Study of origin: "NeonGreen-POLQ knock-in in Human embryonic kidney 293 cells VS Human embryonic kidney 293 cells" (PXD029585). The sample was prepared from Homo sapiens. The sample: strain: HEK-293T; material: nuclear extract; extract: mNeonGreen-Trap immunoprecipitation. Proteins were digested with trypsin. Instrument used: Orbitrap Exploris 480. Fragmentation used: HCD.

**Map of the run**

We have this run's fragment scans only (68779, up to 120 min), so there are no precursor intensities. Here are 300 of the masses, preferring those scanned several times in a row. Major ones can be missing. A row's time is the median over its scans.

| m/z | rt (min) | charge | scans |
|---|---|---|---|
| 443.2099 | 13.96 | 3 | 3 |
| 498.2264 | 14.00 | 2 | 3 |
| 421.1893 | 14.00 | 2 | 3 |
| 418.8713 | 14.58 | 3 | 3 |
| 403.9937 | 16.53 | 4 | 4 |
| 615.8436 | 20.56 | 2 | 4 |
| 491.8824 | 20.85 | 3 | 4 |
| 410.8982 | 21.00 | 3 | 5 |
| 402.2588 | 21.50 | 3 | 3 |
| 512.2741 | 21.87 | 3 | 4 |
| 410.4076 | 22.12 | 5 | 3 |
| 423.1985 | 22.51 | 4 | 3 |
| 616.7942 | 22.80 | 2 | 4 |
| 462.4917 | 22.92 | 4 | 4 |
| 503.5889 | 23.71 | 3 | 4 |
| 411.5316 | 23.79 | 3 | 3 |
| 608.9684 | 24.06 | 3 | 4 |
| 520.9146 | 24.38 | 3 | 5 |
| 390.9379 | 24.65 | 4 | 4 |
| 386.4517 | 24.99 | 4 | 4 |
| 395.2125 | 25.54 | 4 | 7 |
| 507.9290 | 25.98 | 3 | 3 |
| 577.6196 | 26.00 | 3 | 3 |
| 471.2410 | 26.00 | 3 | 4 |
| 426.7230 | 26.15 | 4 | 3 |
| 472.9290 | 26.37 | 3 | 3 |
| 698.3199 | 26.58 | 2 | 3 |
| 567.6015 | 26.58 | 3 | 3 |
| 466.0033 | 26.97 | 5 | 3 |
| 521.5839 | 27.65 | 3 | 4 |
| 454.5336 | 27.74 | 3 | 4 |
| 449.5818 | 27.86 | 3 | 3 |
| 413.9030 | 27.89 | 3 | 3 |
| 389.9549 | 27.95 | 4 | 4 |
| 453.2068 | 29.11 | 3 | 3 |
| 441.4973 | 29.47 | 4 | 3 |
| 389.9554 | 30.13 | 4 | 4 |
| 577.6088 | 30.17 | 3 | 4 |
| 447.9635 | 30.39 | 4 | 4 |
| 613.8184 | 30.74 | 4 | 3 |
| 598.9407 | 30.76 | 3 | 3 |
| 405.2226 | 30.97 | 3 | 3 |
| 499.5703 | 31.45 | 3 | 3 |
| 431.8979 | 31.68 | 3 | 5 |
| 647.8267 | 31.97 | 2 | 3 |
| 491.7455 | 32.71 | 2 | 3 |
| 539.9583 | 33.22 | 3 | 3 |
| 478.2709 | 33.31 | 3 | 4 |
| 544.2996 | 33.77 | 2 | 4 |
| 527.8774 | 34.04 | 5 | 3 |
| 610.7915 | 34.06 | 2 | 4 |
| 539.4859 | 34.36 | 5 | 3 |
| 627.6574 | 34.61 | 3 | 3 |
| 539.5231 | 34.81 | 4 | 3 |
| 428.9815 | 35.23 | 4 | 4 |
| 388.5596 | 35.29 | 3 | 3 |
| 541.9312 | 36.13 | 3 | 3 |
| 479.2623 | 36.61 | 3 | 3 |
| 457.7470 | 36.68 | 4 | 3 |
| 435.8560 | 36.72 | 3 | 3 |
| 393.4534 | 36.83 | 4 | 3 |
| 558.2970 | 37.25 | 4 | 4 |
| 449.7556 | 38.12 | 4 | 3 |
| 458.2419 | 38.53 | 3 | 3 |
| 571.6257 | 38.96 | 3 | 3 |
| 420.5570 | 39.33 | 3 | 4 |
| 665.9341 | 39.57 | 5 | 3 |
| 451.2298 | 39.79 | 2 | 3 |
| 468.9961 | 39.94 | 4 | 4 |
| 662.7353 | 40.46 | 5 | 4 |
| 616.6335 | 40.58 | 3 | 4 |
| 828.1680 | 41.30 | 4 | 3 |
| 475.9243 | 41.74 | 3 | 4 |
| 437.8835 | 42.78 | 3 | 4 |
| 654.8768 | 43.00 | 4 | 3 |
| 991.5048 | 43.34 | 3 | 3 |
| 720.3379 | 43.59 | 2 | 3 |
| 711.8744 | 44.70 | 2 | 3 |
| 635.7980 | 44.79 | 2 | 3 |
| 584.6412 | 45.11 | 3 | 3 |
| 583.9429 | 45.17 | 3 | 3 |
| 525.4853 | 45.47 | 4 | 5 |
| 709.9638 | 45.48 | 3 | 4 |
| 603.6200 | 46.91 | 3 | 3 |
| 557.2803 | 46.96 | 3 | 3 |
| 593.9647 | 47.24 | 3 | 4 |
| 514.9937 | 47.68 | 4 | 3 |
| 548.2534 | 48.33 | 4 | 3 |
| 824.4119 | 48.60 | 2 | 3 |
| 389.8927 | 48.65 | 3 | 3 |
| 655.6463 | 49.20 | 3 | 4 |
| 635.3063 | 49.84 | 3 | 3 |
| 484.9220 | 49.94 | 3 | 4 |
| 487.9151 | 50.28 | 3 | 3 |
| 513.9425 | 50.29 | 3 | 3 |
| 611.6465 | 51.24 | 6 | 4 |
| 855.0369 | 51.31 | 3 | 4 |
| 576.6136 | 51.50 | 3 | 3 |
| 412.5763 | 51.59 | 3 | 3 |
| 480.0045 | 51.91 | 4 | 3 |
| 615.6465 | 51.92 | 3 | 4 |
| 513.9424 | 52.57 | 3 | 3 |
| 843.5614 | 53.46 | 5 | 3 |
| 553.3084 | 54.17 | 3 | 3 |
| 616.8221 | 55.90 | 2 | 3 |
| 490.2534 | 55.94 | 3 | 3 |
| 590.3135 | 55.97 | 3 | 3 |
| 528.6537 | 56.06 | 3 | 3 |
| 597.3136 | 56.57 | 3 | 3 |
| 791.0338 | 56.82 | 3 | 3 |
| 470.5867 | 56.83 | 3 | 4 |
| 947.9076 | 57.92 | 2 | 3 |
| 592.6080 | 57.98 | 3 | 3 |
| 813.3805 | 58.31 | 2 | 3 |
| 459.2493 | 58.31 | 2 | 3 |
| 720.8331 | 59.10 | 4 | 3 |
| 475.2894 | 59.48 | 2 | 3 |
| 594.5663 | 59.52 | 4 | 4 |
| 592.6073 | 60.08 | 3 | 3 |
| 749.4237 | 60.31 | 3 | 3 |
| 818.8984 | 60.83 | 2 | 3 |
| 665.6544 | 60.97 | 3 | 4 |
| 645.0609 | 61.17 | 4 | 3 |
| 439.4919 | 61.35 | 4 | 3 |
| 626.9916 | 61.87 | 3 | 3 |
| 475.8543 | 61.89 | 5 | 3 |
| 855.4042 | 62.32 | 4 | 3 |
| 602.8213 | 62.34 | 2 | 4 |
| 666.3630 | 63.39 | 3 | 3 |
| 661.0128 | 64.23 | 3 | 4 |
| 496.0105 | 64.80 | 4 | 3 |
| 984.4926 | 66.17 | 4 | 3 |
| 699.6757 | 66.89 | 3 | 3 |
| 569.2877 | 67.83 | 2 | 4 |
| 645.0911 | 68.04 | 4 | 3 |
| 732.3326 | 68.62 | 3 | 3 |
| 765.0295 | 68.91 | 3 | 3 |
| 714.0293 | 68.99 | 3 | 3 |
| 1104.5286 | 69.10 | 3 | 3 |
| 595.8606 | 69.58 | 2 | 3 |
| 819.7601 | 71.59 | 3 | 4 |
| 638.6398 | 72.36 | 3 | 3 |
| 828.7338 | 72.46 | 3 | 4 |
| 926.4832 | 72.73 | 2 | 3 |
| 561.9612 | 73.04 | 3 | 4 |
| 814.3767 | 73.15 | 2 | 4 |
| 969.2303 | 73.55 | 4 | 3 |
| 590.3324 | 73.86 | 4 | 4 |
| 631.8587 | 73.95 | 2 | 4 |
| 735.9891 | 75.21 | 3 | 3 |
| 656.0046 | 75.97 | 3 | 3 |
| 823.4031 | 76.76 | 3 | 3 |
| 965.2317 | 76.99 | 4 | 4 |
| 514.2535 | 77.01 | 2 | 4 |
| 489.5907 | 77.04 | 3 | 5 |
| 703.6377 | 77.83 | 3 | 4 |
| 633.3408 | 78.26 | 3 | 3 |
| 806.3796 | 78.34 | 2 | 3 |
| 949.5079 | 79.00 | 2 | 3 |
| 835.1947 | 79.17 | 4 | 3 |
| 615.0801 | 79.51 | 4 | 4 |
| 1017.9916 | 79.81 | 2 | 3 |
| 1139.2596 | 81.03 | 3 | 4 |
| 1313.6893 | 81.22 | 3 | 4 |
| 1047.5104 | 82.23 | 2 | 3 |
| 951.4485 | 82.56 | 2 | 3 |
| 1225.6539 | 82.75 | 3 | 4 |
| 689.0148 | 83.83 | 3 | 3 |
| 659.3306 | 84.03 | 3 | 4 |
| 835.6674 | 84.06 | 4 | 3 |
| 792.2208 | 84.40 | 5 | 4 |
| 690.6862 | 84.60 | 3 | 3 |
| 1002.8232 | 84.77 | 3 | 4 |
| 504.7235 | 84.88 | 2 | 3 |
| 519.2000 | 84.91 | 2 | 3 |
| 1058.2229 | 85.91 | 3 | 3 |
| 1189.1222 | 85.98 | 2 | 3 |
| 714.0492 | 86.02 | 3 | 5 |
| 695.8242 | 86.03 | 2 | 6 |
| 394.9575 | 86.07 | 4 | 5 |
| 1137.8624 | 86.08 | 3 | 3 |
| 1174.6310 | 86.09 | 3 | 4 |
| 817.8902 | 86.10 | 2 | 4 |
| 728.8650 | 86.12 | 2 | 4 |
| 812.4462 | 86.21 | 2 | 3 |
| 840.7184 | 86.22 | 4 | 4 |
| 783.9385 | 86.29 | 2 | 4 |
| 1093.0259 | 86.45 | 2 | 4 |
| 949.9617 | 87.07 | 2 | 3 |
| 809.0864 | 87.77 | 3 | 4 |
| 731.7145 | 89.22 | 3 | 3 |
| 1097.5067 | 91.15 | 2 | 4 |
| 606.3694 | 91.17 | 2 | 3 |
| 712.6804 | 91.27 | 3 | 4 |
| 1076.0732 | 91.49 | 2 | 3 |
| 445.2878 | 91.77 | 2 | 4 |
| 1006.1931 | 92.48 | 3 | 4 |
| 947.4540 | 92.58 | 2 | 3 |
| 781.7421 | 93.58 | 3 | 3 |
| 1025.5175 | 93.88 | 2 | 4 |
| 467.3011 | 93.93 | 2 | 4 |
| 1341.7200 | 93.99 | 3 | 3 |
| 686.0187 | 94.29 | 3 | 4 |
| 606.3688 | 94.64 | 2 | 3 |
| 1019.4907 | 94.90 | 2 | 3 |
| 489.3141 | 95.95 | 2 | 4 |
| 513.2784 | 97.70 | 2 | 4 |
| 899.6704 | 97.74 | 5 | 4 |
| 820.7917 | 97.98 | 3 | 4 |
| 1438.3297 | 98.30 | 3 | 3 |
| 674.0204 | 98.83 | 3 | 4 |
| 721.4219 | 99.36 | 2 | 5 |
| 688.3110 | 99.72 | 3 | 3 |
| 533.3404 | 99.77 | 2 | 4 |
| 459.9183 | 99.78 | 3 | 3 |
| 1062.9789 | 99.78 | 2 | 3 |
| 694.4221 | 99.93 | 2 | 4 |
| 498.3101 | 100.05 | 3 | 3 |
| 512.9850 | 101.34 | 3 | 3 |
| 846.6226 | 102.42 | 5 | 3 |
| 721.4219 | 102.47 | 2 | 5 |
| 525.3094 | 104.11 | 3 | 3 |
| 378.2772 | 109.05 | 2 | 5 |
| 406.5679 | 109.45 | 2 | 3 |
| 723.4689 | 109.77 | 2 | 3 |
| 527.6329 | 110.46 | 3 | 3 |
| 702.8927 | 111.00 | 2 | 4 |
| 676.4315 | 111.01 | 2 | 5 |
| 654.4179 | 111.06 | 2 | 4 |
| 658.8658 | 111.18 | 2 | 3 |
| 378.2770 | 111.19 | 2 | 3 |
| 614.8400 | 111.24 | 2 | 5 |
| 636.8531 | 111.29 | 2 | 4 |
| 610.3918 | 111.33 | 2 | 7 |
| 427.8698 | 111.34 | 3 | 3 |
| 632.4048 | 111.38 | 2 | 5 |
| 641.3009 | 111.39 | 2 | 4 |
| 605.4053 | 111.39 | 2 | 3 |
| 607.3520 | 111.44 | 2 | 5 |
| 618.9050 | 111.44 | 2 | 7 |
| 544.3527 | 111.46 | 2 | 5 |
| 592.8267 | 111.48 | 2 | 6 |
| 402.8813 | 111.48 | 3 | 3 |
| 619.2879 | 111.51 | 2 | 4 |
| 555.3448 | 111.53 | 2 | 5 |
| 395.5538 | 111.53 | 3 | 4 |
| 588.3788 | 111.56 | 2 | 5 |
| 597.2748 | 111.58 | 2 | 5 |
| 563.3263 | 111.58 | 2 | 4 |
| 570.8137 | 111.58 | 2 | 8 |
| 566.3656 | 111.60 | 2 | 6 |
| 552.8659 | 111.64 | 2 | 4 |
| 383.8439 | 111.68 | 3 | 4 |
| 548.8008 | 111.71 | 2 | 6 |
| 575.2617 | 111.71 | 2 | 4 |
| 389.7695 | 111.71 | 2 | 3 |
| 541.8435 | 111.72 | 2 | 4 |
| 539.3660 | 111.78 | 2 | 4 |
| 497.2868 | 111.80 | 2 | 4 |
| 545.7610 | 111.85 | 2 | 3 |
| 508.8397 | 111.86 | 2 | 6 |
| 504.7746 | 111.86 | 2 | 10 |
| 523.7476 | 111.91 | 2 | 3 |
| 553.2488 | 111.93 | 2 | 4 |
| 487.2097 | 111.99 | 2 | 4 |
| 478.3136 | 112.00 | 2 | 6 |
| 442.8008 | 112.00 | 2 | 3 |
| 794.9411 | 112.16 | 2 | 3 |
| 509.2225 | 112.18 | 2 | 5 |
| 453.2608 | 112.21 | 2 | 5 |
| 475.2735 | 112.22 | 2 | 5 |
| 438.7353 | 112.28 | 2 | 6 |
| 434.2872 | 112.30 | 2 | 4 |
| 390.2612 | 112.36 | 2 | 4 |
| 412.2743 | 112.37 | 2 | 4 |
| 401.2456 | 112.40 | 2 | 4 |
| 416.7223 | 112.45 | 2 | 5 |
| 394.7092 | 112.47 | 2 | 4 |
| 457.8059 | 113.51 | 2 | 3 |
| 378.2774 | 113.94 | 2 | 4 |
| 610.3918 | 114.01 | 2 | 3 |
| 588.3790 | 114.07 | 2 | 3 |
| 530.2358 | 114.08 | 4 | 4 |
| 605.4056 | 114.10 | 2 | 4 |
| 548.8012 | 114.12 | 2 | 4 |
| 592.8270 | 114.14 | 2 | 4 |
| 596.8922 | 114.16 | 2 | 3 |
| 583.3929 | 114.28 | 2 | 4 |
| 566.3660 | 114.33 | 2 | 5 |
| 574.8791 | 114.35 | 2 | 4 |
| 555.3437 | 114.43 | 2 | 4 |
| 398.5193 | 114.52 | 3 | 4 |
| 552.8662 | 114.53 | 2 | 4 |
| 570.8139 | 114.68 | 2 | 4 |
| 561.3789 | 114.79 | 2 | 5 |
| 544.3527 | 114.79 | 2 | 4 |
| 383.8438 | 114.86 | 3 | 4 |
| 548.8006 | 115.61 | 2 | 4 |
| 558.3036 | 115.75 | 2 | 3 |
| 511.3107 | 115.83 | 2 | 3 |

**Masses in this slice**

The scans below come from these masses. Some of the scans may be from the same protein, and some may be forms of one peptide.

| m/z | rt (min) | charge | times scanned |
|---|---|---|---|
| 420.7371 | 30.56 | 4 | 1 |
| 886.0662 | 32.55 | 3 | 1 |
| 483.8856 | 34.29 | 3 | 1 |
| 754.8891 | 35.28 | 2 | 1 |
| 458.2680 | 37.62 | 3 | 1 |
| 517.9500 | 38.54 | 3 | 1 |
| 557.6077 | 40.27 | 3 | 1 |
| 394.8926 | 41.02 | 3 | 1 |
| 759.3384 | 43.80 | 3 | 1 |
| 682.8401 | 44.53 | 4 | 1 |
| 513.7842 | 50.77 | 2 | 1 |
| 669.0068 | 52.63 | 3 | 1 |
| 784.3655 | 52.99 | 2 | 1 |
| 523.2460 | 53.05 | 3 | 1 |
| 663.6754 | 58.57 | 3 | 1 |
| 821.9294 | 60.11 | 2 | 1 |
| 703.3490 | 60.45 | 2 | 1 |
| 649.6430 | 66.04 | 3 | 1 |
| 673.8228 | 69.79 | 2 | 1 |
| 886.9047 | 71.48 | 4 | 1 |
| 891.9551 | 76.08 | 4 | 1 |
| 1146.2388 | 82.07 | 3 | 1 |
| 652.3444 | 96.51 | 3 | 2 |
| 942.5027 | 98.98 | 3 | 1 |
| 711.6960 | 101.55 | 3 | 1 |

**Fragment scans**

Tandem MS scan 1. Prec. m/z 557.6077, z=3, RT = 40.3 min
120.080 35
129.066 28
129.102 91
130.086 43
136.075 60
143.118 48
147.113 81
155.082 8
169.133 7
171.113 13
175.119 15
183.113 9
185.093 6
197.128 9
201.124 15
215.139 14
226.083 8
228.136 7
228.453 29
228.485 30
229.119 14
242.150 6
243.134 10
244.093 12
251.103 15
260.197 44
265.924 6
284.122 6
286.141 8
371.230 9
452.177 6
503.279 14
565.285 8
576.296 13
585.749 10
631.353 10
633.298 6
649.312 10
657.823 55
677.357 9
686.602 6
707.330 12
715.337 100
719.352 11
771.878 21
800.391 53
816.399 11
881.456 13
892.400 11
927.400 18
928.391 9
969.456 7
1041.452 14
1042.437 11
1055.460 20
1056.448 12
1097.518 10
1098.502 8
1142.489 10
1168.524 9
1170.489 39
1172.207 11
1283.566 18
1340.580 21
What each peak is: y1 (147.113), y2 (260.197), y4 (503.279), y9^2 (576.296), y10^2 (657.823), y11^2 (715.337), y12^2 (771.878), y13^2 (800.391), b2 (129.066), b3 (242.150), b10 (1168.524), y1-H2O (129.102), y1-NH3 (130.086), y3-H2O (371.230), y10-NH3^2 (649.312), internal GL-CO (143.118), internal GL (171.113), internal LD-CO (201.124), internal EI-CO (215.139), internal NE-H2O (226.083), internal LD (229.119), internal EI (243.134), internal NE (244.093), internal SY (251.103), internal GLD (286.141), Y immonium (136.075)
Best match: AGLDYNRSYQNEIK (confidence 99%)

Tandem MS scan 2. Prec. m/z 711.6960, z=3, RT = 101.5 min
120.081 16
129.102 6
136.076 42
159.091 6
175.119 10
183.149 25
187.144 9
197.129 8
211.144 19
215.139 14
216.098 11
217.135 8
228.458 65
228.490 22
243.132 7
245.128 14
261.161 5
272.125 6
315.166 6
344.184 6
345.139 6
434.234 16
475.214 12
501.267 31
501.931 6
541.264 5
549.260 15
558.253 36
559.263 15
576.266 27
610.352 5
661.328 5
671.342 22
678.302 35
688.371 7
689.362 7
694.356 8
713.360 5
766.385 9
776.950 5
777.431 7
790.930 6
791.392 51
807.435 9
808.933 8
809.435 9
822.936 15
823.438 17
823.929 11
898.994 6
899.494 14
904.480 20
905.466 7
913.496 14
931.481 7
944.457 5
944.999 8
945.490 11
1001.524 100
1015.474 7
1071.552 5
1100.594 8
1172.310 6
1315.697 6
What each peak is: y1 (175.119), y4 (434.234), y5 (549.260), y6 (678.302), y7 (791.392), y8 (904.480), y9 (1001.524), y9^2 (501.267), y10 (1100.594), y13 (1315.697), b4 (475.214), b5 (576.266), b6 (689.362), y2-NH3 (245.128), b5-H2O (558.253), b6-H2O (671.342), b10-H2O (1015.474), internal PL-CO (183.149), internal LT-CO (187.144), internal VP (197.129), internal PL (211.144), internal LT (215.139), internal SGA (216.098), internal LE (243.132), internal SGAV (315.166), internal TLE (344.184), internal ESGA (345.139), Y immonium (136.076)
Best match: [Gln->pyro-Glu]-QSYLTLESGAVPLLEDTASR (confidence 99%)

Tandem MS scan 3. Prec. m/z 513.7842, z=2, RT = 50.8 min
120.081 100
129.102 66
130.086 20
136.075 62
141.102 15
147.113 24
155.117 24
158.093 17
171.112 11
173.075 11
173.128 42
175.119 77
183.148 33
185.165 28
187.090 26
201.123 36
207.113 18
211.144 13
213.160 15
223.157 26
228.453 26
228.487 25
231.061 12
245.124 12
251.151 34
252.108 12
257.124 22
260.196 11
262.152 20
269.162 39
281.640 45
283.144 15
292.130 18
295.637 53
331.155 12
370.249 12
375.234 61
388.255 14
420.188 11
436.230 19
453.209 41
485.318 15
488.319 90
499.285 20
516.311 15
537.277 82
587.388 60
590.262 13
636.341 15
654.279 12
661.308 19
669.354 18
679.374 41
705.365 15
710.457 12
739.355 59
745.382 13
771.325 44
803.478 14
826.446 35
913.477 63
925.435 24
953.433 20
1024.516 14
What each peak is: y1 (147.113), y2 (260.196), y3 (388.255), y4 (516.311), y5 (679.374), y6 (826.446), y7 (913.477), b2 (201.123), y1-H2O (129.102), y1-NH3 (130.086), y4-NH3 (499.285), a2 (173.128), internal YQQ (420.188), F immonium (120.081), Y immonium (136.075)
Best match: ISFYQQIK (confidence 99%)

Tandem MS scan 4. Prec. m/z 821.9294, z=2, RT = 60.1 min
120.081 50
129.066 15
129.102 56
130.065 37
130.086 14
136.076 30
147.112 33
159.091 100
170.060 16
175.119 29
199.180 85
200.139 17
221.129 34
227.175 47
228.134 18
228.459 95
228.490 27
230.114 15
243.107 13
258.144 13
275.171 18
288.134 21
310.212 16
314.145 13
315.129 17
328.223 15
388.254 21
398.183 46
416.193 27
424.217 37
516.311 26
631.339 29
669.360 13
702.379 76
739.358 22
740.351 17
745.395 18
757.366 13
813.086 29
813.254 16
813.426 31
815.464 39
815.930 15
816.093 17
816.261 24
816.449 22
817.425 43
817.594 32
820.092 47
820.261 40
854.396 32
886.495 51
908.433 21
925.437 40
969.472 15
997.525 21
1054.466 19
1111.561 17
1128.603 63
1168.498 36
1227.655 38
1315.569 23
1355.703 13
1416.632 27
What each peak is: y1 (147.112), y2 (275.171), y3 (388.254), y4 (516.311), y5 (631.339), y6 (702.379), y7 (815.464), y8 (886.495), y10 (1128.603), y11 (1227.655), y12 (1355.703), b2 (288.134), b3 (416.193), b6 (757.366), y1-H2O (129.102), y1-NH3 (130.086), y2-NH3 (258.144), y9-NH3 (997.525), y10-NH3 (1111.561), y12-H2O^2 (669.360), b3-H2O (398.183), b6-H2O (739.358), precursor-NH3^2 (813.426), internal NQA (314.145), internal ADQ (315.129), W immonium (159.091)
Best match: WTQVNQAIADQLQK (confidence 99%)
Further peaks fit a co-eluting peptide: LITFNEADESVNYK [z=2] - b2 (227.175), b3 (328.223), y3 (424.217), y9 (1054.466), y11 (1315.569), y12 (1416.632)

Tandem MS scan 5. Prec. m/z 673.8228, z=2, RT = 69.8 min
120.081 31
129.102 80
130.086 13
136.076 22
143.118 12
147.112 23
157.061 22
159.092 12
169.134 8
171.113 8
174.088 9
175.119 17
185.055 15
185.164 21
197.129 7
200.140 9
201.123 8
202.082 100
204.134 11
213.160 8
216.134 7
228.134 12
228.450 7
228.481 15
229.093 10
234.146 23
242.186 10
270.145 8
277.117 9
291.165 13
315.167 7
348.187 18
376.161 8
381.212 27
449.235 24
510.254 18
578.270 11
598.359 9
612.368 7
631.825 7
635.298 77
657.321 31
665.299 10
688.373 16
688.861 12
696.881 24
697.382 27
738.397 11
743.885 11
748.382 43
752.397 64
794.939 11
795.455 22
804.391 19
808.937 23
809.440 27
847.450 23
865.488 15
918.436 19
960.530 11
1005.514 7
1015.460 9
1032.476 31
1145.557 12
What each peak is: y1 (147.112), y2 (234.146), y3 (381.212), y4 (510.254), y5 (657.321), y6 (804.391), y7 (918.436), y8 (1032.476), y9 (1145.557), b2 (202.082), b3 (315.167), y1-H2O (129.102), y1-NH3 (130.086), y2-H2O (216.134), y8-NH3 (1015.460), b2-NH3 (185.055), a2 (174.088), internal NNF (376.161), F immonium (120.081)
Best match: SNINNFFEFSK (confidence 99%)
Further peaks fit a co-eluting peptide: LKEQLVQAVHDNQILIVIGETGSGK [z=4] - y2 (204.134), b2 (242.186), y3 (291.165), y4 (348.187), y5 (449.235), b5 (612.368), y7 (635.298), y8 (748.382), y9 (847.450), y10 (960.530)

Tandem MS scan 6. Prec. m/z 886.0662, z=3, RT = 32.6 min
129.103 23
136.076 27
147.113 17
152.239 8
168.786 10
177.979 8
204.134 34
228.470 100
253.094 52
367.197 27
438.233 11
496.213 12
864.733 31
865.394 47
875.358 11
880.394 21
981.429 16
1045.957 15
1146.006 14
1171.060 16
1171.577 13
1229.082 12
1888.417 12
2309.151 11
What each peak is: y1 (147.113), y2 (204.134), y3 (367.197), y4 (438.233), b2 (253.094), b4 (496.213), b16^2 (875.358), b18^2 (981.429), y1-H2O (129.103), precursor-CH4SO^3 (864.733), precursor-NH3^3 (880.394), Y immonium (136.076)
Best match: HDKDM[Oxidation]EEDRASSSSGTIVQEAYGK (confidence 90%)

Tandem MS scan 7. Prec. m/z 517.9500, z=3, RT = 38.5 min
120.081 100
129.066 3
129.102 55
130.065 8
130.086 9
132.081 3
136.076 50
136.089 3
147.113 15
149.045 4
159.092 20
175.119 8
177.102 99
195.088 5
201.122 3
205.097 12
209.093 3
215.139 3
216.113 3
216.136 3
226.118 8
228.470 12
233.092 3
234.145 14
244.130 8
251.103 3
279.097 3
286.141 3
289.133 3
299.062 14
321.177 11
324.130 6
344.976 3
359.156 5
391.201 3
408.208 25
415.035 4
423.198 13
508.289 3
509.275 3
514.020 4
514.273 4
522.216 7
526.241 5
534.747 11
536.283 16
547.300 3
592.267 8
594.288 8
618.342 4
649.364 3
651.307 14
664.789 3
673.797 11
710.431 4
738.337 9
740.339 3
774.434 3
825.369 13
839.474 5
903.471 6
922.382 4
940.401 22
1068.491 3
What each peak is: y1 (147.113), y3 (391.201), y4 (547.300), y6 (774.434), y7 (903.471), b2 (195.088), b3 (324.130), b4 (423.198), b5 (536.283), b6 (649.364), y1-H2O (129.102), y1-NH3 (130.086), y6-CH4SO (710.431), y7-CH4SO (839.474), a5 (508.289)
Best match: HGEVILENIRPM[Oxidation]K (confidence 90%)
Further peaks fit a co-eluting peptide: GFYDKDSSGWSSSK [z=3] - b2 (205.097), y2 (234.145), y3 (321.177), y4 (408.208), y5 (594.288), y6 (651.307), y7 (738.337), y8 (825.369), y9 (940.401), y10 (1068.491)

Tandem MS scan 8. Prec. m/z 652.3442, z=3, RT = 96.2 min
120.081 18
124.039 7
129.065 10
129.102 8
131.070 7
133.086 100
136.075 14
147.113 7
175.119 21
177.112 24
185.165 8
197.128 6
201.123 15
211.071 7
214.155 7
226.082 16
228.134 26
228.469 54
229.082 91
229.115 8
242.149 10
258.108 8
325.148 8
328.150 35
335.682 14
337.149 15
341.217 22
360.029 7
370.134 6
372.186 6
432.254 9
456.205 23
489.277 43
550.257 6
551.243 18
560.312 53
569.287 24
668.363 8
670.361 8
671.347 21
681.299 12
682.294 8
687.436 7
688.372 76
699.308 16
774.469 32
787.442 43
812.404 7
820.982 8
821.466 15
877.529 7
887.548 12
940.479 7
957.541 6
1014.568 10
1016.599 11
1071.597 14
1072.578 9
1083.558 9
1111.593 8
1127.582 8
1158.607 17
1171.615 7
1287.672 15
What each peak is: y1 (147.113), y6 (687.436), y7 (774.469), y8 (887.548), y9 (1016.599), b3 (337.149), b5 (551.243), y1-H2O (129.102)
Best match: [Gln->pyro-Glu]-QPQVDM[Oxidation]LQEISNSLLIK (confidence 90%)

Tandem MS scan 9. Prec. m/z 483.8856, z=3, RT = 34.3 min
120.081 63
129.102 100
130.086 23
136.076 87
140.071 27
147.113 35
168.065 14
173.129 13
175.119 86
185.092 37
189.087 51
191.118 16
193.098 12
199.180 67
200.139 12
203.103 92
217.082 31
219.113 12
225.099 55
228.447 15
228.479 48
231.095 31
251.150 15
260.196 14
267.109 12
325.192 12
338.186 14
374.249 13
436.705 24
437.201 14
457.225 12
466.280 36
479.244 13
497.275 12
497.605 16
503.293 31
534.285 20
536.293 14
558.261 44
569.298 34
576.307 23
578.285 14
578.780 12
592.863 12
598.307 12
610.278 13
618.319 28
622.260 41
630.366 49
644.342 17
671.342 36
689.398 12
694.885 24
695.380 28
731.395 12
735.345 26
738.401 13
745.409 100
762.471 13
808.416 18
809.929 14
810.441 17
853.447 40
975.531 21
What each peak is: y1 (175.119), y5 (622.260), y6 (735.345), y7^2 (436.705), y10^2 (610.278), b2 (231.095), y5-CH4SO (558.261), y6-CH4SO (671.342), a2 (203.103), F immonium (120.081)
Best match: TEFAEHLGEM[Oxidation]NR (confidence 90%)

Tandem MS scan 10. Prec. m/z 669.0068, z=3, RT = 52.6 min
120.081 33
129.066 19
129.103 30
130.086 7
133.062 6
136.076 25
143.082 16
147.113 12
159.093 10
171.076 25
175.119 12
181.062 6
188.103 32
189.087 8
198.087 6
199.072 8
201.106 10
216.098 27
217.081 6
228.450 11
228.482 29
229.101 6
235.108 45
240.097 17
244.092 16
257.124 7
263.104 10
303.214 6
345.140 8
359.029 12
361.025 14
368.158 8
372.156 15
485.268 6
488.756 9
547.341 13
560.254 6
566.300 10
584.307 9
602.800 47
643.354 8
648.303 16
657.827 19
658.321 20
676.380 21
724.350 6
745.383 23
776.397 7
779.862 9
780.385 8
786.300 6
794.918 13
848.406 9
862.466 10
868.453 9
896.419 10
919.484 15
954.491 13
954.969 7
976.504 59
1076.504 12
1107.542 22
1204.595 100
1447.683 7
What each peak is: y1 (147.113), y5 (648.303), y6 (776.397), b2 (263.104), y1-H2O (129.103), y1-NH3 (130.086), y5-CH4SO (584.307), a2 (235.108), F immonium (120.081)
Best match: DFQQQQVLELKPM[Oxidation]EQK (confidence 90%)
Further peaks fit a co-eluting peptide: NTSEQDQPMGGWEMIRK [z=3] - b2 (216.098), y2 (303.214), y4 (547.341), y5 (676.380), y6 (862.466), y7 (919.484), y8 (976.504), y9 (1107.542), y10 (1204.595), y12 (1447.683)

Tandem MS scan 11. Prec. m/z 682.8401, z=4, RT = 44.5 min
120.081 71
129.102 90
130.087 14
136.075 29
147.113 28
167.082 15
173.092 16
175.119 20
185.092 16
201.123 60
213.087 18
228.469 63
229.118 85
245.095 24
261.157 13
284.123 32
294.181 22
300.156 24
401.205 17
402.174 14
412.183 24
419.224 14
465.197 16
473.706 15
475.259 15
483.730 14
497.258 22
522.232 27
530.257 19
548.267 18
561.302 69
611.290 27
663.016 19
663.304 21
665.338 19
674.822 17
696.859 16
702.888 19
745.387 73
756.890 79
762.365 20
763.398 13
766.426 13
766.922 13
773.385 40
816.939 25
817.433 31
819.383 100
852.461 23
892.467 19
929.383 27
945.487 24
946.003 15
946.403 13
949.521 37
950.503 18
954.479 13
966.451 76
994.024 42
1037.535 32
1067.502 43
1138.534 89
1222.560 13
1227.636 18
What each peak is: y1 (147.113), y5 (561.302), y7 (852.461), y8 (949.521), y8^2 (475.259), y13^2 (696.859), y14^2 (745.387), y14^3 (497.258), b8 (946.403), b8^2 (473.706), b9^2 (522.232), y1-H2O (129.102), y1-NH3 (130.087), b8-NH3 (929.383), b8-NH3^2 (465.197), b11-NH3 (1222.560), b11-H2O^2 (611.290), internal VPP (294.181), Y immonium (136.075)
Best match: QM[Oxidation]EGDRNVPPVPPASSTPYKPPYGK (confidence 90%)

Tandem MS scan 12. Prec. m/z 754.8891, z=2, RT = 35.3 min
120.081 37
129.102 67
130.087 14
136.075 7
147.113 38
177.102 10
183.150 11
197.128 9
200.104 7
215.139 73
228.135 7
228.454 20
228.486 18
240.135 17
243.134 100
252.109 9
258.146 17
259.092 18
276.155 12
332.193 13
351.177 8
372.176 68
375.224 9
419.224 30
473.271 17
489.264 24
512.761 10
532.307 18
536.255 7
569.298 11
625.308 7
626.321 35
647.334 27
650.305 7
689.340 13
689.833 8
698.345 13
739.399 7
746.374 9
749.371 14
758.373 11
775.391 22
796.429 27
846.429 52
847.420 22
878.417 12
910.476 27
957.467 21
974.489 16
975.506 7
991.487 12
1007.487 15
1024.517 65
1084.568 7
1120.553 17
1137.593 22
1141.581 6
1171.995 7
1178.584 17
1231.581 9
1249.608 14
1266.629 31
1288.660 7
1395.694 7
What each peak is: y1 (147.113), y2 (276.155), y3 (375.224), y4 (489.264), y5 (626.321), y6 (739.399), y7 (796.429), y8 (910.476), y9 (1024.517), y9^2 (512.761), y10 (1137.593), y10^2 (569.298), y11 (1266.629), y12 (1395.694), y12^2 (698.345), b2 (243.134), b3 (372.176), y1-H2O (129.102), y1-NH3 (130.087), y2-H2O (258.146), y9-NH3 (1007.487), y10-NH3 (1120.553), y11-NH3 (1249.608), y11-NH3^2 (625.308), y12-H2O^2 (689.340), y12-NH3^2 (689.833), a2 (215.139), precursor-NH3^2 (746.374), internal IN (228.135), internal HN (252.109), internal EE (259.092), internal HNV (351.177)
Best match: IEEINNGLHNVEK (confidence 99%)
Further peaks fit a co-eluting peptide: KSEKPLENGTGFQAQDISGQK [z=3] - y3 (332.193), y4 (419.224), b4 (473.271), y5 (532.307), y6 (647.334), y7 (775.391), y8 (846.429), y9 (974.489), b10 (1084.568), b11 (1141.581), y11 (1178.584)

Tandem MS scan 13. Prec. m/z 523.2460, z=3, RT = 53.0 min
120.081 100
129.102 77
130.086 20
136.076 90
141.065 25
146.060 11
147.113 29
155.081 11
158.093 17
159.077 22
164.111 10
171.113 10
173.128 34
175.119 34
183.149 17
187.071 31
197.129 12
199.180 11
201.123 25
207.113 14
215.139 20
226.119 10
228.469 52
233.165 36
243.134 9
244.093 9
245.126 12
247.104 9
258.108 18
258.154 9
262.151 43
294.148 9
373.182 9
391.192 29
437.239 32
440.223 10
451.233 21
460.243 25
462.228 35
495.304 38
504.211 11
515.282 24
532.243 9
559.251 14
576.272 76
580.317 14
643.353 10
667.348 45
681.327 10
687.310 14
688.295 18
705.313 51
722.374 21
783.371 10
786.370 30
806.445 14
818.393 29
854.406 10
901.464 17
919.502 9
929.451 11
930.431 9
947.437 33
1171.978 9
What each peak is: y1 (175.119), y2 (262.151), y3 (391.192), y4 (462.228), y5 (576.272), y6 (705.313), y7 (818.393), y8 (947.437), b2 (187.071), b3 (258.108), y1-NH3 (158.093), y2-NH3 (245.126), y3-H2O (373.182), y5-NH3 (559.251), y6-H2O (687.310), y6-NH3 (688.295), b5-H2O (504.211), a2 (159.077), Y immonium (136.076)
Best match: ADAYTVELENAESR (confidence 99%)

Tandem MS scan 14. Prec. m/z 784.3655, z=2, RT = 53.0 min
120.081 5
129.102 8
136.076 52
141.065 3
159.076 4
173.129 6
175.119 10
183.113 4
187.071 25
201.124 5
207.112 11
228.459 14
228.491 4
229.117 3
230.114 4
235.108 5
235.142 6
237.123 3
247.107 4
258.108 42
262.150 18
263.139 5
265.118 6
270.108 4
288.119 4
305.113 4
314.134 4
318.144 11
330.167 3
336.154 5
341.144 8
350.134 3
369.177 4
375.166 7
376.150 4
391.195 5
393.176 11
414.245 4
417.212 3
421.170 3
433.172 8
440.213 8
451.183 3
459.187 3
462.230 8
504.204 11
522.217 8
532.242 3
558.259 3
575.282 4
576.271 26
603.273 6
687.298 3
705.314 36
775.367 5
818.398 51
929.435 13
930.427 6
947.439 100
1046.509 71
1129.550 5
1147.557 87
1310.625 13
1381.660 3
Same neutral mass as scan 13, at another charge and at about the same time. Recurring here: that scan's y1, y2, y3, y4, y5, y6, y7 and y8.
What each peak is: y1 (175.119), y2 (262.150), y3 (391.195), y4 (462.230), y5 (576.271), y6 (705.314), y7 (818.398), y8 (947.439), y9 (1046.509), y10 (1147.557), y11 (1310.625), y12 (1381.660), b2 (187.071), b3 (258.108), b4 (421.170), b5 (522.217), y5-H2O (558.259), y6-H2O (687.298), y8-H2O (929.435), y10-H2O (1129.550), b5-H2O (504.204), b6-H2O (603.273), a2 (159.076), a3 (230.114), a4 (393.176), internal TV-CO (173.129), internal TV-H2O (183.113), internal TV (201.124), internal AY-CO (207.112), internal VE (229.117), internal AY (235.108), internal YT-CO (237.123), internal YT-H2O (247.107), internal YT (265.118), internal AES-H2O (270.108), internal AES (288.119), internal AYT-H2O (318.144), internal TVE (330.167), internal AYT (336.154), internal DAY (350.134), internal DAYT (451.183), Y immonium (136.076)
Best match: ADAYTVELENAESR (confidence 99%)

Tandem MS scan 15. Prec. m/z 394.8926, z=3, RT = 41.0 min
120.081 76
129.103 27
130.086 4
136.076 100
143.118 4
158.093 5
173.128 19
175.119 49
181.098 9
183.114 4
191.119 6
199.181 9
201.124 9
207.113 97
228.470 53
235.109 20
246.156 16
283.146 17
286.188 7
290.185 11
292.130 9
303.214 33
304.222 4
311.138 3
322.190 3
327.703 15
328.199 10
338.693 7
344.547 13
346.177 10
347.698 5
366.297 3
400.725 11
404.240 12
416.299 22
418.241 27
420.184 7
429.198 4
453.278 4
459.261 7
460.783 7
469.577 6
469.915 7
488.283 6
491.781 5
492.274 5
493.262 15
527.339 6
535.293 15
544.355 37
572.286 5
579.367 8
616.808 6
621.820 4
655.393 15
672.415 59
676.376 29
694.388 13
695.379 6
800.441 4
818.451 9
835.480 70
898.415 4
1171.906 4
Against scan 3, the neutral mass is about 156.10 Da heavier. Recurring here: that scan's b2. Moved by the same mass: that scan's y1 to 303.214 (y2 here), y2 to 416.299 (y3 here), y3 to 544.355 (y4 here), y4 to 672.415 (y5 here), y5 to 835.480 (y6 here).
What each peak is: y1 (175.119), y2 (303.214), y3 (416.299), y4 (544.355), y5 (672.415), y6 (835.480), y6^2 (418.241), y7^2 (491.781), y8^2 (535.293), b2 (201.124), y1-NH3 (158.093), y2-NH3 (286.188), y5-NH3 (655.393), y5-NH3^2 (328.199), y6-NH3 (818.451), b2-H2O (183.114), a2 (173.128), internal SF-CO (207.113), internal SF (235.109), internal FY-CO (283.146), internal YQ (292.130), internal FY (311.138), F immonium (120.081), Y immonium (136.076)
Best match: ISFYQQIKR (confidence 99%)

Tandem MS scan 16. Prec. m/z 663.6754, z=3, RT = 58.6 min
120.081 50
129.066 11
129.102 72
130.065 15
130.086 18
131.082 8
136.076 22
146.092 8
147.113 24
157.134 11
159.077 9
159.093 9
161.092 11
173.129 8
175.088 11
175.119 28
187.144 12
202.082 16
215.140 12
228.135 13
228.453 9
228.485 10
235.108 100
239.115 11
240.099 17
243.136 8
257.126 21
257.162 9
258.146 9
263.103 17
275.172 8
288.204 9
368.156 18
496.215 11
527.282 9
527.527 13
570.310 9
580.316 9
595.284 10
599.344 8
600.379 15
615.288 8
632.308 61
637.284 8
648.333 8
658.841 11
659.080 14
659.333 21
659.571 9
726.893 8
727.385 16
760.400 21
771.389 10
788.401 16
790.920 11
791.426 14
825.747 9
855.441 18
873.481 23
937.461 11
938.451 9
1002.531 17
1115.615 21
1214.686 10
Relative to scan 10, this peptide measures about 15.99 Da lighter. The peaks in common include scan 10's b2 and y1. Shifted by that mass: that scan's y5 to 632.308, y6 to 760.400.
What each peak is: y1 (147.113), y2 (275.172), y5 (632.308), y6 (760.400), y7 (873.481), y8 (1002.531), y9 (1115.615), y10 (1214.686), b2 (263.103), y1-H2O (129.102), y1-NH3 (130.086), y2-H2O (257.162), y2-NH3 (258.146), y5-NH3 (615.288), y12-H2O^2 (726.893), y12-NH3^2 (727.385), y13-H2O^2 (790.920), y13-NH3^2 (791.426), a2 (235.108), internal LE-CO (215.140), internal QV (228.135), internal LE (243.136), internal QQ (257.126), F immonium (120.081)
Best match: DFQQQQVLELKPMEQK (confidence 99%)

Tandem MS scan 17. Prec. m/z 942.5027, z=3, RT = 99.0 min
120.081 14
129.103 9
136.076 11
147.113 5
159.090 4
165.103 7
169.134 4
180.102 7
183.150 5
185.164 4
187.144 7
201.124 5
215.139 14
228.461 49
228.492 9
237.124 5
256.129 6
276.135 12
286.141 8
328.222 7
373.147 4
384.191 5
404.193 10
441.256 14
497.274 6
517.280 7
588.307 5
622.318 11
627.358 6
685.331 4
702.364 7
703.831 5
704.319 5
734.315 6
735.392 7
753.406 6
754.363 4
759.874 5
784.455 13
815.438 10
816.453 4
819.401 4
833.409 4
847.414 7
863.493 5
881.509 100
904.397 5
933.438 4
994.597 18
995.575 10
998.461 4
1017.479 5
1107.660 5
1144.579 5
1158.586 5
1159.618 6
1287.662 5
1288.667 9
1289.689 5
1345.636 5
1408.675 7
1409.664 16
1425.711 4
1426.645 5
What each peak is: y1 (147.113), y7 (784.455), y8 (881.509), y8^2 (441.256), y9 (994.597), y10 (1107.660), b2 (276.135), b3 (404.193), b4 (517.280), b5 (588.307), b6 (702.364), b7 (815.438), y1-H2O (129.103), y8-H2O (863.493), y15-NH3^2 (816.453), b6-NH3 (685.331), internal IS (201.124), internal SGNN (373.147), internal PPALQD (622.318), F immonium (120.081)
Best match: FQQLANISMSGNNLAEILPPALQDIK (confidence 90%)

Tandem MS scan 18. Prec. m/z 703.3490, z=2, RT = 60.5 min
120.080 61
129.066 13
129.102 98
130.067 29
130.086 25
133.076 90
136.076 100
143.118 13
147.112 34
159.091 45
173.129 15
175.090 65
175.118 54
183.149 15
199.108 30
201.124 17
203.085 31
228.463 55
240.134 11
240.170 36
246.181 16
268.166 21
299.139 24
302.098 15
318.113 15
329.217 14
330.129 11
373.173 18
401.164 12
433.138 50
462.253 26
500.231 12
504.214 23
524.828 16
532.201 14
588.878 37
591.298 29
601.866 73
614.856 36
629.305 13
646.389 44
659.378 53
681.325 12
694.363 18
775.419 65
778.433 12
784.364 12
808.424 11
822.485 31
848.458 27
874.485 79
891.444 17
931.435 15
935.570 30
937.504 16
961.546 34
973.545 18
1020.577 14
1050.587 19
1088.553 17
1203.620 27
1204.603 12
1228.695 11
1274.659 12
What each peak is: y1 (147.112), y2 (246.181), y4 (462.253), y5 (591.298), y7 (775.419), y8 (874.485), y9 (973.545), y11 (1203.620), y12 (1274.659), b2 (203.085), b3 (318.113), b4 (433.138), b5 (532.201), y1-H2O (129.102), y1-NH3 (130.086), y12-NH3^2 (629.305), a2 (175.090), a5 (504.214), internal ADD (302.098), internal DDV (330.129), internal ADDV (401.164)
Best match: MADDVVAIESEVK (confidence 99%)

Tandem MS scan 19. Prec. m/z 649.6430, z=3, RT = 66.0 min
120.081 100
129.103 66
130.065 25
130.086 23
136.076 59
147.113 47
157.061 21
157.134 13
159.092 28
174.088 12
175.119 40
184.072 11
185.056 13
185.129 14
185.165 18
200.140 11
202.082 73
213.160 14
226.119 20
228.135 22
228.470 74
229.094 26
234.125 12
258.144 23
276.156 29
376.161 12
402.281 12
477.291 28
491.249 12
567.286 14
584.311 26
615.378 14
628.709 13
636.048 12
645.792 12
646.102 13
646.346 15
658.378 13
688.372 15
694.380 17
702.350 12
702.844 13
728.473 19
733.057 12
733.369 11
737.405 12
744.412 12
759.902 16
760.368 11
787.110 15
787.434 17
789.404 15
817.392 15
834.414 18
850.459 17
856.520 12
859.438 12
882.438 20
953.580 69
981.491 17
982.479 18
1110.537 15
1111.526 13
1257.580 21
Relative to scan 5, the neutral mass is about 600.28 Da heavier. Shared peaks include that scan's b2 and y1. Shifted by that mass: that scan's y2 to 834.414 (y7 here), y3 to 981.491 (y8 here), y4 to 1110.537 (y9 here).
What each peak is: y1 (147.113), y2 (276.156), y7 (834.414), y8 (981.491), y8^2 (491.249), y9 (1110.537), y11^2 (702.844), b2 (202.082), y1-H2O (129.103), y1-NH3 (130.086), y2-H2O (258.144), y7-NH3 (817.392), b2-H2O (184.072), b2-NH3 (185.056), a2 (174.088), internal NNF (376.161), F immonium (120.081)
Best match: SNINNFFEFSKEVDEK (confidence 99%)

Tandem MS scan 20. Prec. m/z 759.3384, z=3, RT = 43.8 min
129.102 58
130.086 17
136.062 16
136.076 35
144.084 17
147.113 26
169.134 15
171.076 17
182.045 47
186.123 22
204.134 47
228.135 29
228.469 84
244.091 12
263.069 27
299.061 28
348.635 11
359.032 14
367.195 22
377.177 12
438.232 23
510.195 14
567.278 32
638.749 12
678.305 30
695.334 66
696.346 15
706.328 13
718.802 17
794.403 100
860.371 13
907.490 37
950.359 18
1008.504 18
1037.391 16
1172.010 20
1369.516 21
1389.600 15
Against scan 6, the neutral mass is about 380.18 Da lighter. The peaks in common include that scan's y1, y2, y3 and y4.
What each peak is: y1 (147.113), y2 (204.134), y3 (367.195), y4 (438.232), y5 (567.278), y6 (695.334), y7 (794.403), y8 (907.490), b2 (263.069), b8 (950.359), b9 (1037.391), b13 (1369.516), y1-H2O (129.102), y1-NH3 (130.086), y2-H2O (186.123), y6-NH3 (678.305), b9-H2O^2 (510.195), internal VQ (228.135), Y immonium (136.076)
Best match: DM[Oxidation]EEDRASSSSGTIVQEAYGK (confidence 99%)

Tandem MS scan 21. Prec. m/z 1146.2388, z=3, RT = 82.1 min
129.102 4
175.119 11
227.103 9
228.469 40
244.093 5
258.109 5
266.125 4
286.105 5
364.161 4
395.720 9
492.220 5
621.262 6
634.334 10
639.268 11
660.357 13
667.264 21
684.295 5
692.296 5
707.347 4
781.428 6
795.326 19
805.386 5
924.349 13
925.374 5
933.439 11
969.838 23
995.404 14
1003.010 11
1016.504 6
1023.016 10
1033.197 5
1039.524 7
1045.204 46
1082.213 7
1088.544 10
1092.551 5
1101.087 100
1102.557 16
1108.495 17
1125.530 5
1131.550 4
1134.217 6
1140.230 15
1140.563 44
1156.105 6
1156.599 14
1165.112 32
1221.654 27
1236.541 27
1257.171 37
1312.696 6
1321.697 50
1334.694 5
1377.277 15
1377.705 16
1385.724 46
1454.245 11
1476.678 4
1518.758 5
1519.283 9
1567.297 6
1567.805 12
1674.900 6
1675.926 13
What each peak is: y1 (175.119), y5 (634.334), y6^2 (395.720), y11^2 (660.357), y13^2 (781.428), y17^2 (1003.010), y19^2 (1101.087), y20^2 (1165.112), y21^2 (1221.654), y22^2 (1257.171), y23^2 (1321.697), y24^2 (1385.724), y25^2 (1454.245), y26^2 (1518.758), y27^2 (1567.297), y27^3 (1045.204), b6 (667.264), b7 (795.326), b9 (995.404), b10 (1108.495), b11 (1236.541), y9-NH3 (1102.557), y19-NH3^2 (1092.551), y20-H2O^2 (1156.105), y20-NH3^2 (1156.599), y23-H2O^2 (1312.696), b3-H2O (286.105), precursor-H2O^3 (1140.230), precursor-NH3^3 (1140.563), internal EP (227.103), internal QE (258.109), internal HQ (266.125), internal PEH (364.161), internal PEHQ (492.220), internal PEHQE (621.262), internal PEHQEA (692.296), y27^2 M+1 (1567.805)
Best match: SSEPEHQEALQPVNLSELESIVTERPQFSR (confidence 99%)

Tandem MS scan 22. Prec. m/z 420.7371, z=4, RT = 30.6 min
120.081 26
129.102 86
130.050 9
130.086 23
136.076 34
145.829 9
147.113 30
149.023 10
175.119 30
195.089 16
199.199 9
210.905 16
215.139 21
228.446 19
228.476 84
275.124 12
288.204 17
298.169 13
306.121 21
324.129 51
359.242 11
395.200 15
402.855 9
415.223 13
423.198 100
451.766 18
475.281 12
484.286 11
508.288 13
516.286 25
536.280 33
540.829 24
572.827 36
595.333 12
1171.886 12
Against scan 7, this peptide measures about 128.09 Da heavier. The peaks in common include scan 7's b2, b3, b4, b5 and y1.
What each peak is: y1 (147.113), y7^2 (451.766), y8^2 (516.286), y9^2 (572.827), b2 (195.089), b3 (324.129), b4 (423.198), b5 (536.280), y1-H2O (129.102), y1-NH3 (130.086), y8-CH4SO^2 (484.286), y9-CH4SO^2 (540.829), b3-H2O (306.121), a4 (395.200), a5 (508.288)
Best match: HGEVILENIRPM[Oxidation]KK (confidence 99%)

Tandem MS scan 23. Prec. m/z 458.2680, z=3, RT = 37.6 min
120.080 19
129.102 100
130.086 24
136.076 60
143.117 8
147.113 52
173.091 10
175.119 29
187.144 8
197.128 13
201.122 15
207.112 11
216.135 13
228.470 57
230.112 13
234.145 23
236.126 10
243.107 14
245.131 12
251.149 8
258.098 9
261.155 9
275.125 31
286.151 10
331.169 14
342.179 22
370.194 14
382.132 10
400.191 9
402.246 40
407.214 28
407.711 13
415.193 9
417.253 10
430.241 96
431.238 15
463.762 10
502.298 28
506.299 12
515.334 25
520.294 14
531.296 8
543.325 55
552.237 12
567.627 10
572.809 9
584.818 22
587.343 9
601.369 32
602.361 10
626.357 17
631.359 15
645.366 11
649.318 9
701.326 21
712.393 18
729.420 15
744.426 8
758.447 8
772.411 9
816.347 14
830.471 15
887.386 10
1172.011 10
What each peak is: y1 (147.113), y4 (502.298), y5 (601.369), y6 (729.420), y7 (830.471), b3 (331.169), b4 (430.241), b5 (543.325), y1-H2O (129.102), y1-NH3 (130.086), y6-NH3 (712.393), y8-NH3^2 (463.762), b4-NH3^2 (207.112), b6-H2O (626.357), a4 (402.246), a5 (515.334), internal QVN (342.179)
Best match: RSSVLTQVNQLK (confidence 99%)

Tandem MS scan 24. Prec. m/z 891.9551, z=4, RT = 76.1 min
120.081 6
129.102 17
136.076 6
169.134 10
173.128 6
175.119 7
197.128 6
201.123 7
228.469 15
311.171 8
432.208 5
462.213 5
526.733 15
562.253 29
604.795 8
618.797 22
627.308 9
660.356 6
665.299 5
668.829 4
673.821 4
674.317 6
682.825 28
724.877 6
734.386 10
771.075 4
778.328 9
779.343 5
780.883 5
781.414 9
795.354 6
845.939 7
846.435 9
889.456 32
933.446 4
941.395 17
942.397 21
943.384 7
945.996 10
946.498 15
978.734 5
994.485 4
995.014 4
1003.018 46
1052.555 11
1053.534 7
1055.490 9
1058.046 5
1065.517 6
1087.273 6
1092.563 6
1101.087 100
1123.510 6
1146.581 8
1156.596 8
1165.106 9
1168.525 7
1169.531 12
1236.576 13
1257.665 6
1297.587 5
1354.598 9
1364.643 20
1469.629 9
Compared with scan 21, this peptide measures about 128.10 Da heavier. The peaks in common include scan 21's y1, y11^2, y13^2, y17^2, y19^2 and y20^2. Moved by the same mass: that scan's b6 to 795.354 (b7 here), b9 to 1123.510 (b10 here), b10 to 1236.576 (b11 here), b11 to 1364.643 (b12 here).
What each peak is: y1 (175.119), y11^2 (660.356), y12^2 (724.877), y13^2 (781.414), y14^2 (845.939), y15^2 (889.456), y16^2 (945.996), y17^2 (1003.018), y18^2 (1052.555), y19^2 (1101.087), y19^3 (734.386), y20^2 (1165.106), b4 (432.208), b7 (795.354), b8^2 (462.213), b9^2 (526.733), b10 (1123.510), b10^2 (562.253), b11 (1236.576), b11^2 (618.797), b12 (1364.643), b12^2 (682.825), b14^2 (780.883), y19-NH3^2 (1092.563), y20-NH3^2 (1156.596), b7-NH3 (778.328), b12-H2O^2 (673.821), b12-NH3^2 (674.317), internal PV-CO (169.134), internal LS-CO (173.128), internal PV (197.128), internal LS (201.123), internal PVN (311.171), F immonium (120.081), y14^2 M+1 (846.435), y16^2 M+1 (946.498)
Best match: KSSEPEHQEALQPVNLSELESIVTERPQFSR (confidence 99%)

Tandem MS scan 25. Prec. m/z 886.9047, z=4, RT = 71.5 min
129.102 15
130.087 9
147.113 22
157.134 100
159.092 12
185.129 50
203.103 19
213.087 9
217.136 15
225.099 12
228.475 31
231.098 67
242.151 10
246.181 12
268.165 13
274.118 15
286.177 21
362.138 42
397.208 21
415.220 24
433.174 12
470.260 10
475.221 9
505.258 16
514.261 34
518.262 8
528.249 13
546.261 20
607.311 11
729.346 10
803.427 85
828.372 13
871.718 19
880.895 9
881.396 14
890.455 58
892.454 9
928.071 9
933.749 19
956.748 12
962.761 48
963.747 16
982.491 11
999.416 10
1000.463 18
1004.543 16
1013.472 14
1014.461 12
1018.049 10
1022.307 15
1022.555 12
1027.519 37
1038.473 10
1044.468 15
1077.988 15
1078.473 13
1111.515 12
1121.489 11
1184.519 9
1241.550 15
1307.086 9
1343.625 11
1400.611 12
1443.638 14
What each peak is: y1 (147.113), y2 (246.181), y8 (803.427), y9 (890.455), y10 (1027.519), y10^2 (514.261), y12^2 (607.311), y14^2 (729.346), y17^2 (880.895), y19^2 (1013.472), y20^2 (1077.988), y22^2 (1184.519), y23^2 (1241.550), y24^2 (1307.086), y24^3 (871.718), y25^3 (933.749), y26^2 (1443.638), y26^3 (962.761), y27^3 (1000.463), b2 (185.129), b3 (286.177), b4 (415.220), b5 (546.261), b18^2 (1044.468), y1-H2O (129.102), y1-NH3 (130.087), y10-H2O^2 (505.258), b3-H2O (268.165), b4-H2O (397.208), b5-H2O (528.249), a2 (157.134), a5 (518.262), internal TE-CO (203.103), internal TE-H2O (213.087), internal HS (225.099), internal TE (231.098), internal SW (274.118), internal TEM (362.138), internal ITEM (475.221), W immonium (159.092), y17^2 M+1 (881.396)
Best match: AITEMISWMNNVEHQTSDEDSVHSPSSASQVK (confidence 99%)

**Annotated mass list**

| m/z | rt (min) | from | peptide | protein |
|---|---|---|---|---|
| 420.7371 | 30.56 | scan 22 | HGEVILENIRPM[Oxidation]KK | SYNE2 |
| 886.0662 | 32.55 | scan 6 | HDKDM[Oxidation]EEDRASSSSGTIVQEAYGK | SYNE2 |
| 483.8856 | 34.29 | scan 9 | TEFAEHLGEM[Oxidation]NR | SYNE2 |
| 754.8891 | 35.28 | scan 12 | IEEINNGLHNVEK | SYNE2 |
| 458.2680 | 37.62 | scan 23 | RSSVLTQVNQLK | SYNE2 |
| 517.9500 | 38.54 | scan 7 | HGEVILENIRPM[Oxidation]K | SYNE2 |
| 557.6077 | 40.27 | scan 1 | AGLDYNRSYQNEIK | SYNE2 |
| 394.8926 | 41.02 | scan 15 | ISFYQQIKR | SYNE2 |
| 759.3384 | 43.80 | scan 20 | DM[Oxidation]EEDRASSSSGTIVQEAYGK | SYNE2 |
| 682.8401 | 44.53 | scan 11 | QM[Oxidation]EGDRNVPPVPPASSTPYKPPYGK | SYNE2 |
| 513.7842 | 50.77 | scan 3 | ISFYQQIK | SYNE2 |
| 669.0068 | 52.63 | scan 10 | DFQQQQVLELKPM[Oxidation]EQK | SYNE2 |
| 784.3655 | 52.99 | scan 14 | ADAYTVELENAESR | SYNE2 |
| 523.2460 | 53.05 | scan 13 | ADAYTVELENAESR | SYNE2 |
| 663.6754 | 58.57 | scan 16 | DFQQQQVLELKPMEQK | SYNE2 |
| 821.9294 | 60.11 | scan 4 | WTQVNQAIADQLQK | SYNE2 |
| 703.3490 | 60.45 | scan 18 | MADDVVAIESEVK | SYNE2 |
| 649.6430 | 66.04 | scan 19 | SNINNFFEFSKEVDEK | SYNE2 |
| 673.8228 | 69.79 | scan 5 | SNINNFFEFSK | SYNE2 |
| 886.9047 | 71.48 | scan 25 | AITEMISWMNNVEHQTSDEDSVHSPSSASQVK | SYNE2 |
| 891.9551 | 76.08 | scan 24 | KSSEPEHQEALQPVNLSELESIVTERPQFSR | SYNE2 |
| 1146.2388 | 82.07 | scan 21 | SSEPEHQEALQPVNLSELESIVTERPQFSR | SYNE2 |
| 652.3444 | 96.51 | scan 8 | [Gln->pyro-Glu]-QPQVDM[Oxidation]LQEISNSLLIK | SYNE2 |
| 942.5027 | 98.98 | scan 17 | FQQLANISMSGNNLAEILPPALQDIK | SYNE2 |
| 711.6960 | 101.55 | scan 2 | [Gln->pyro-Glu]-QSYLTLESGAVPLLEDTASR | SYNE2 |

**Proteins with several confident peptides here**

- Scans 1, 2, 3, 4, 5, 6, 7, 8, 9, 10, 11, 12, 13, 14, 15, 16, 17, 18, 19, 20, 21, 22, 23, 24 and 25: 23 peptides of Nesprin-2 (SYNE2, Q8WXH0). These scans cover residues 3692-3704, 3888-3900, 3929-3942, 4146-4169, 4348-4378, 4381-4396, 4630-4643, 4675-4688, 4878-4886, 4986-5001, 5064-5095, 5138-5149, 5231-5250, 5258-5269, 5366-5379, 5408-5433, 6469-6493 and 6717-6733 of its 6885 residues.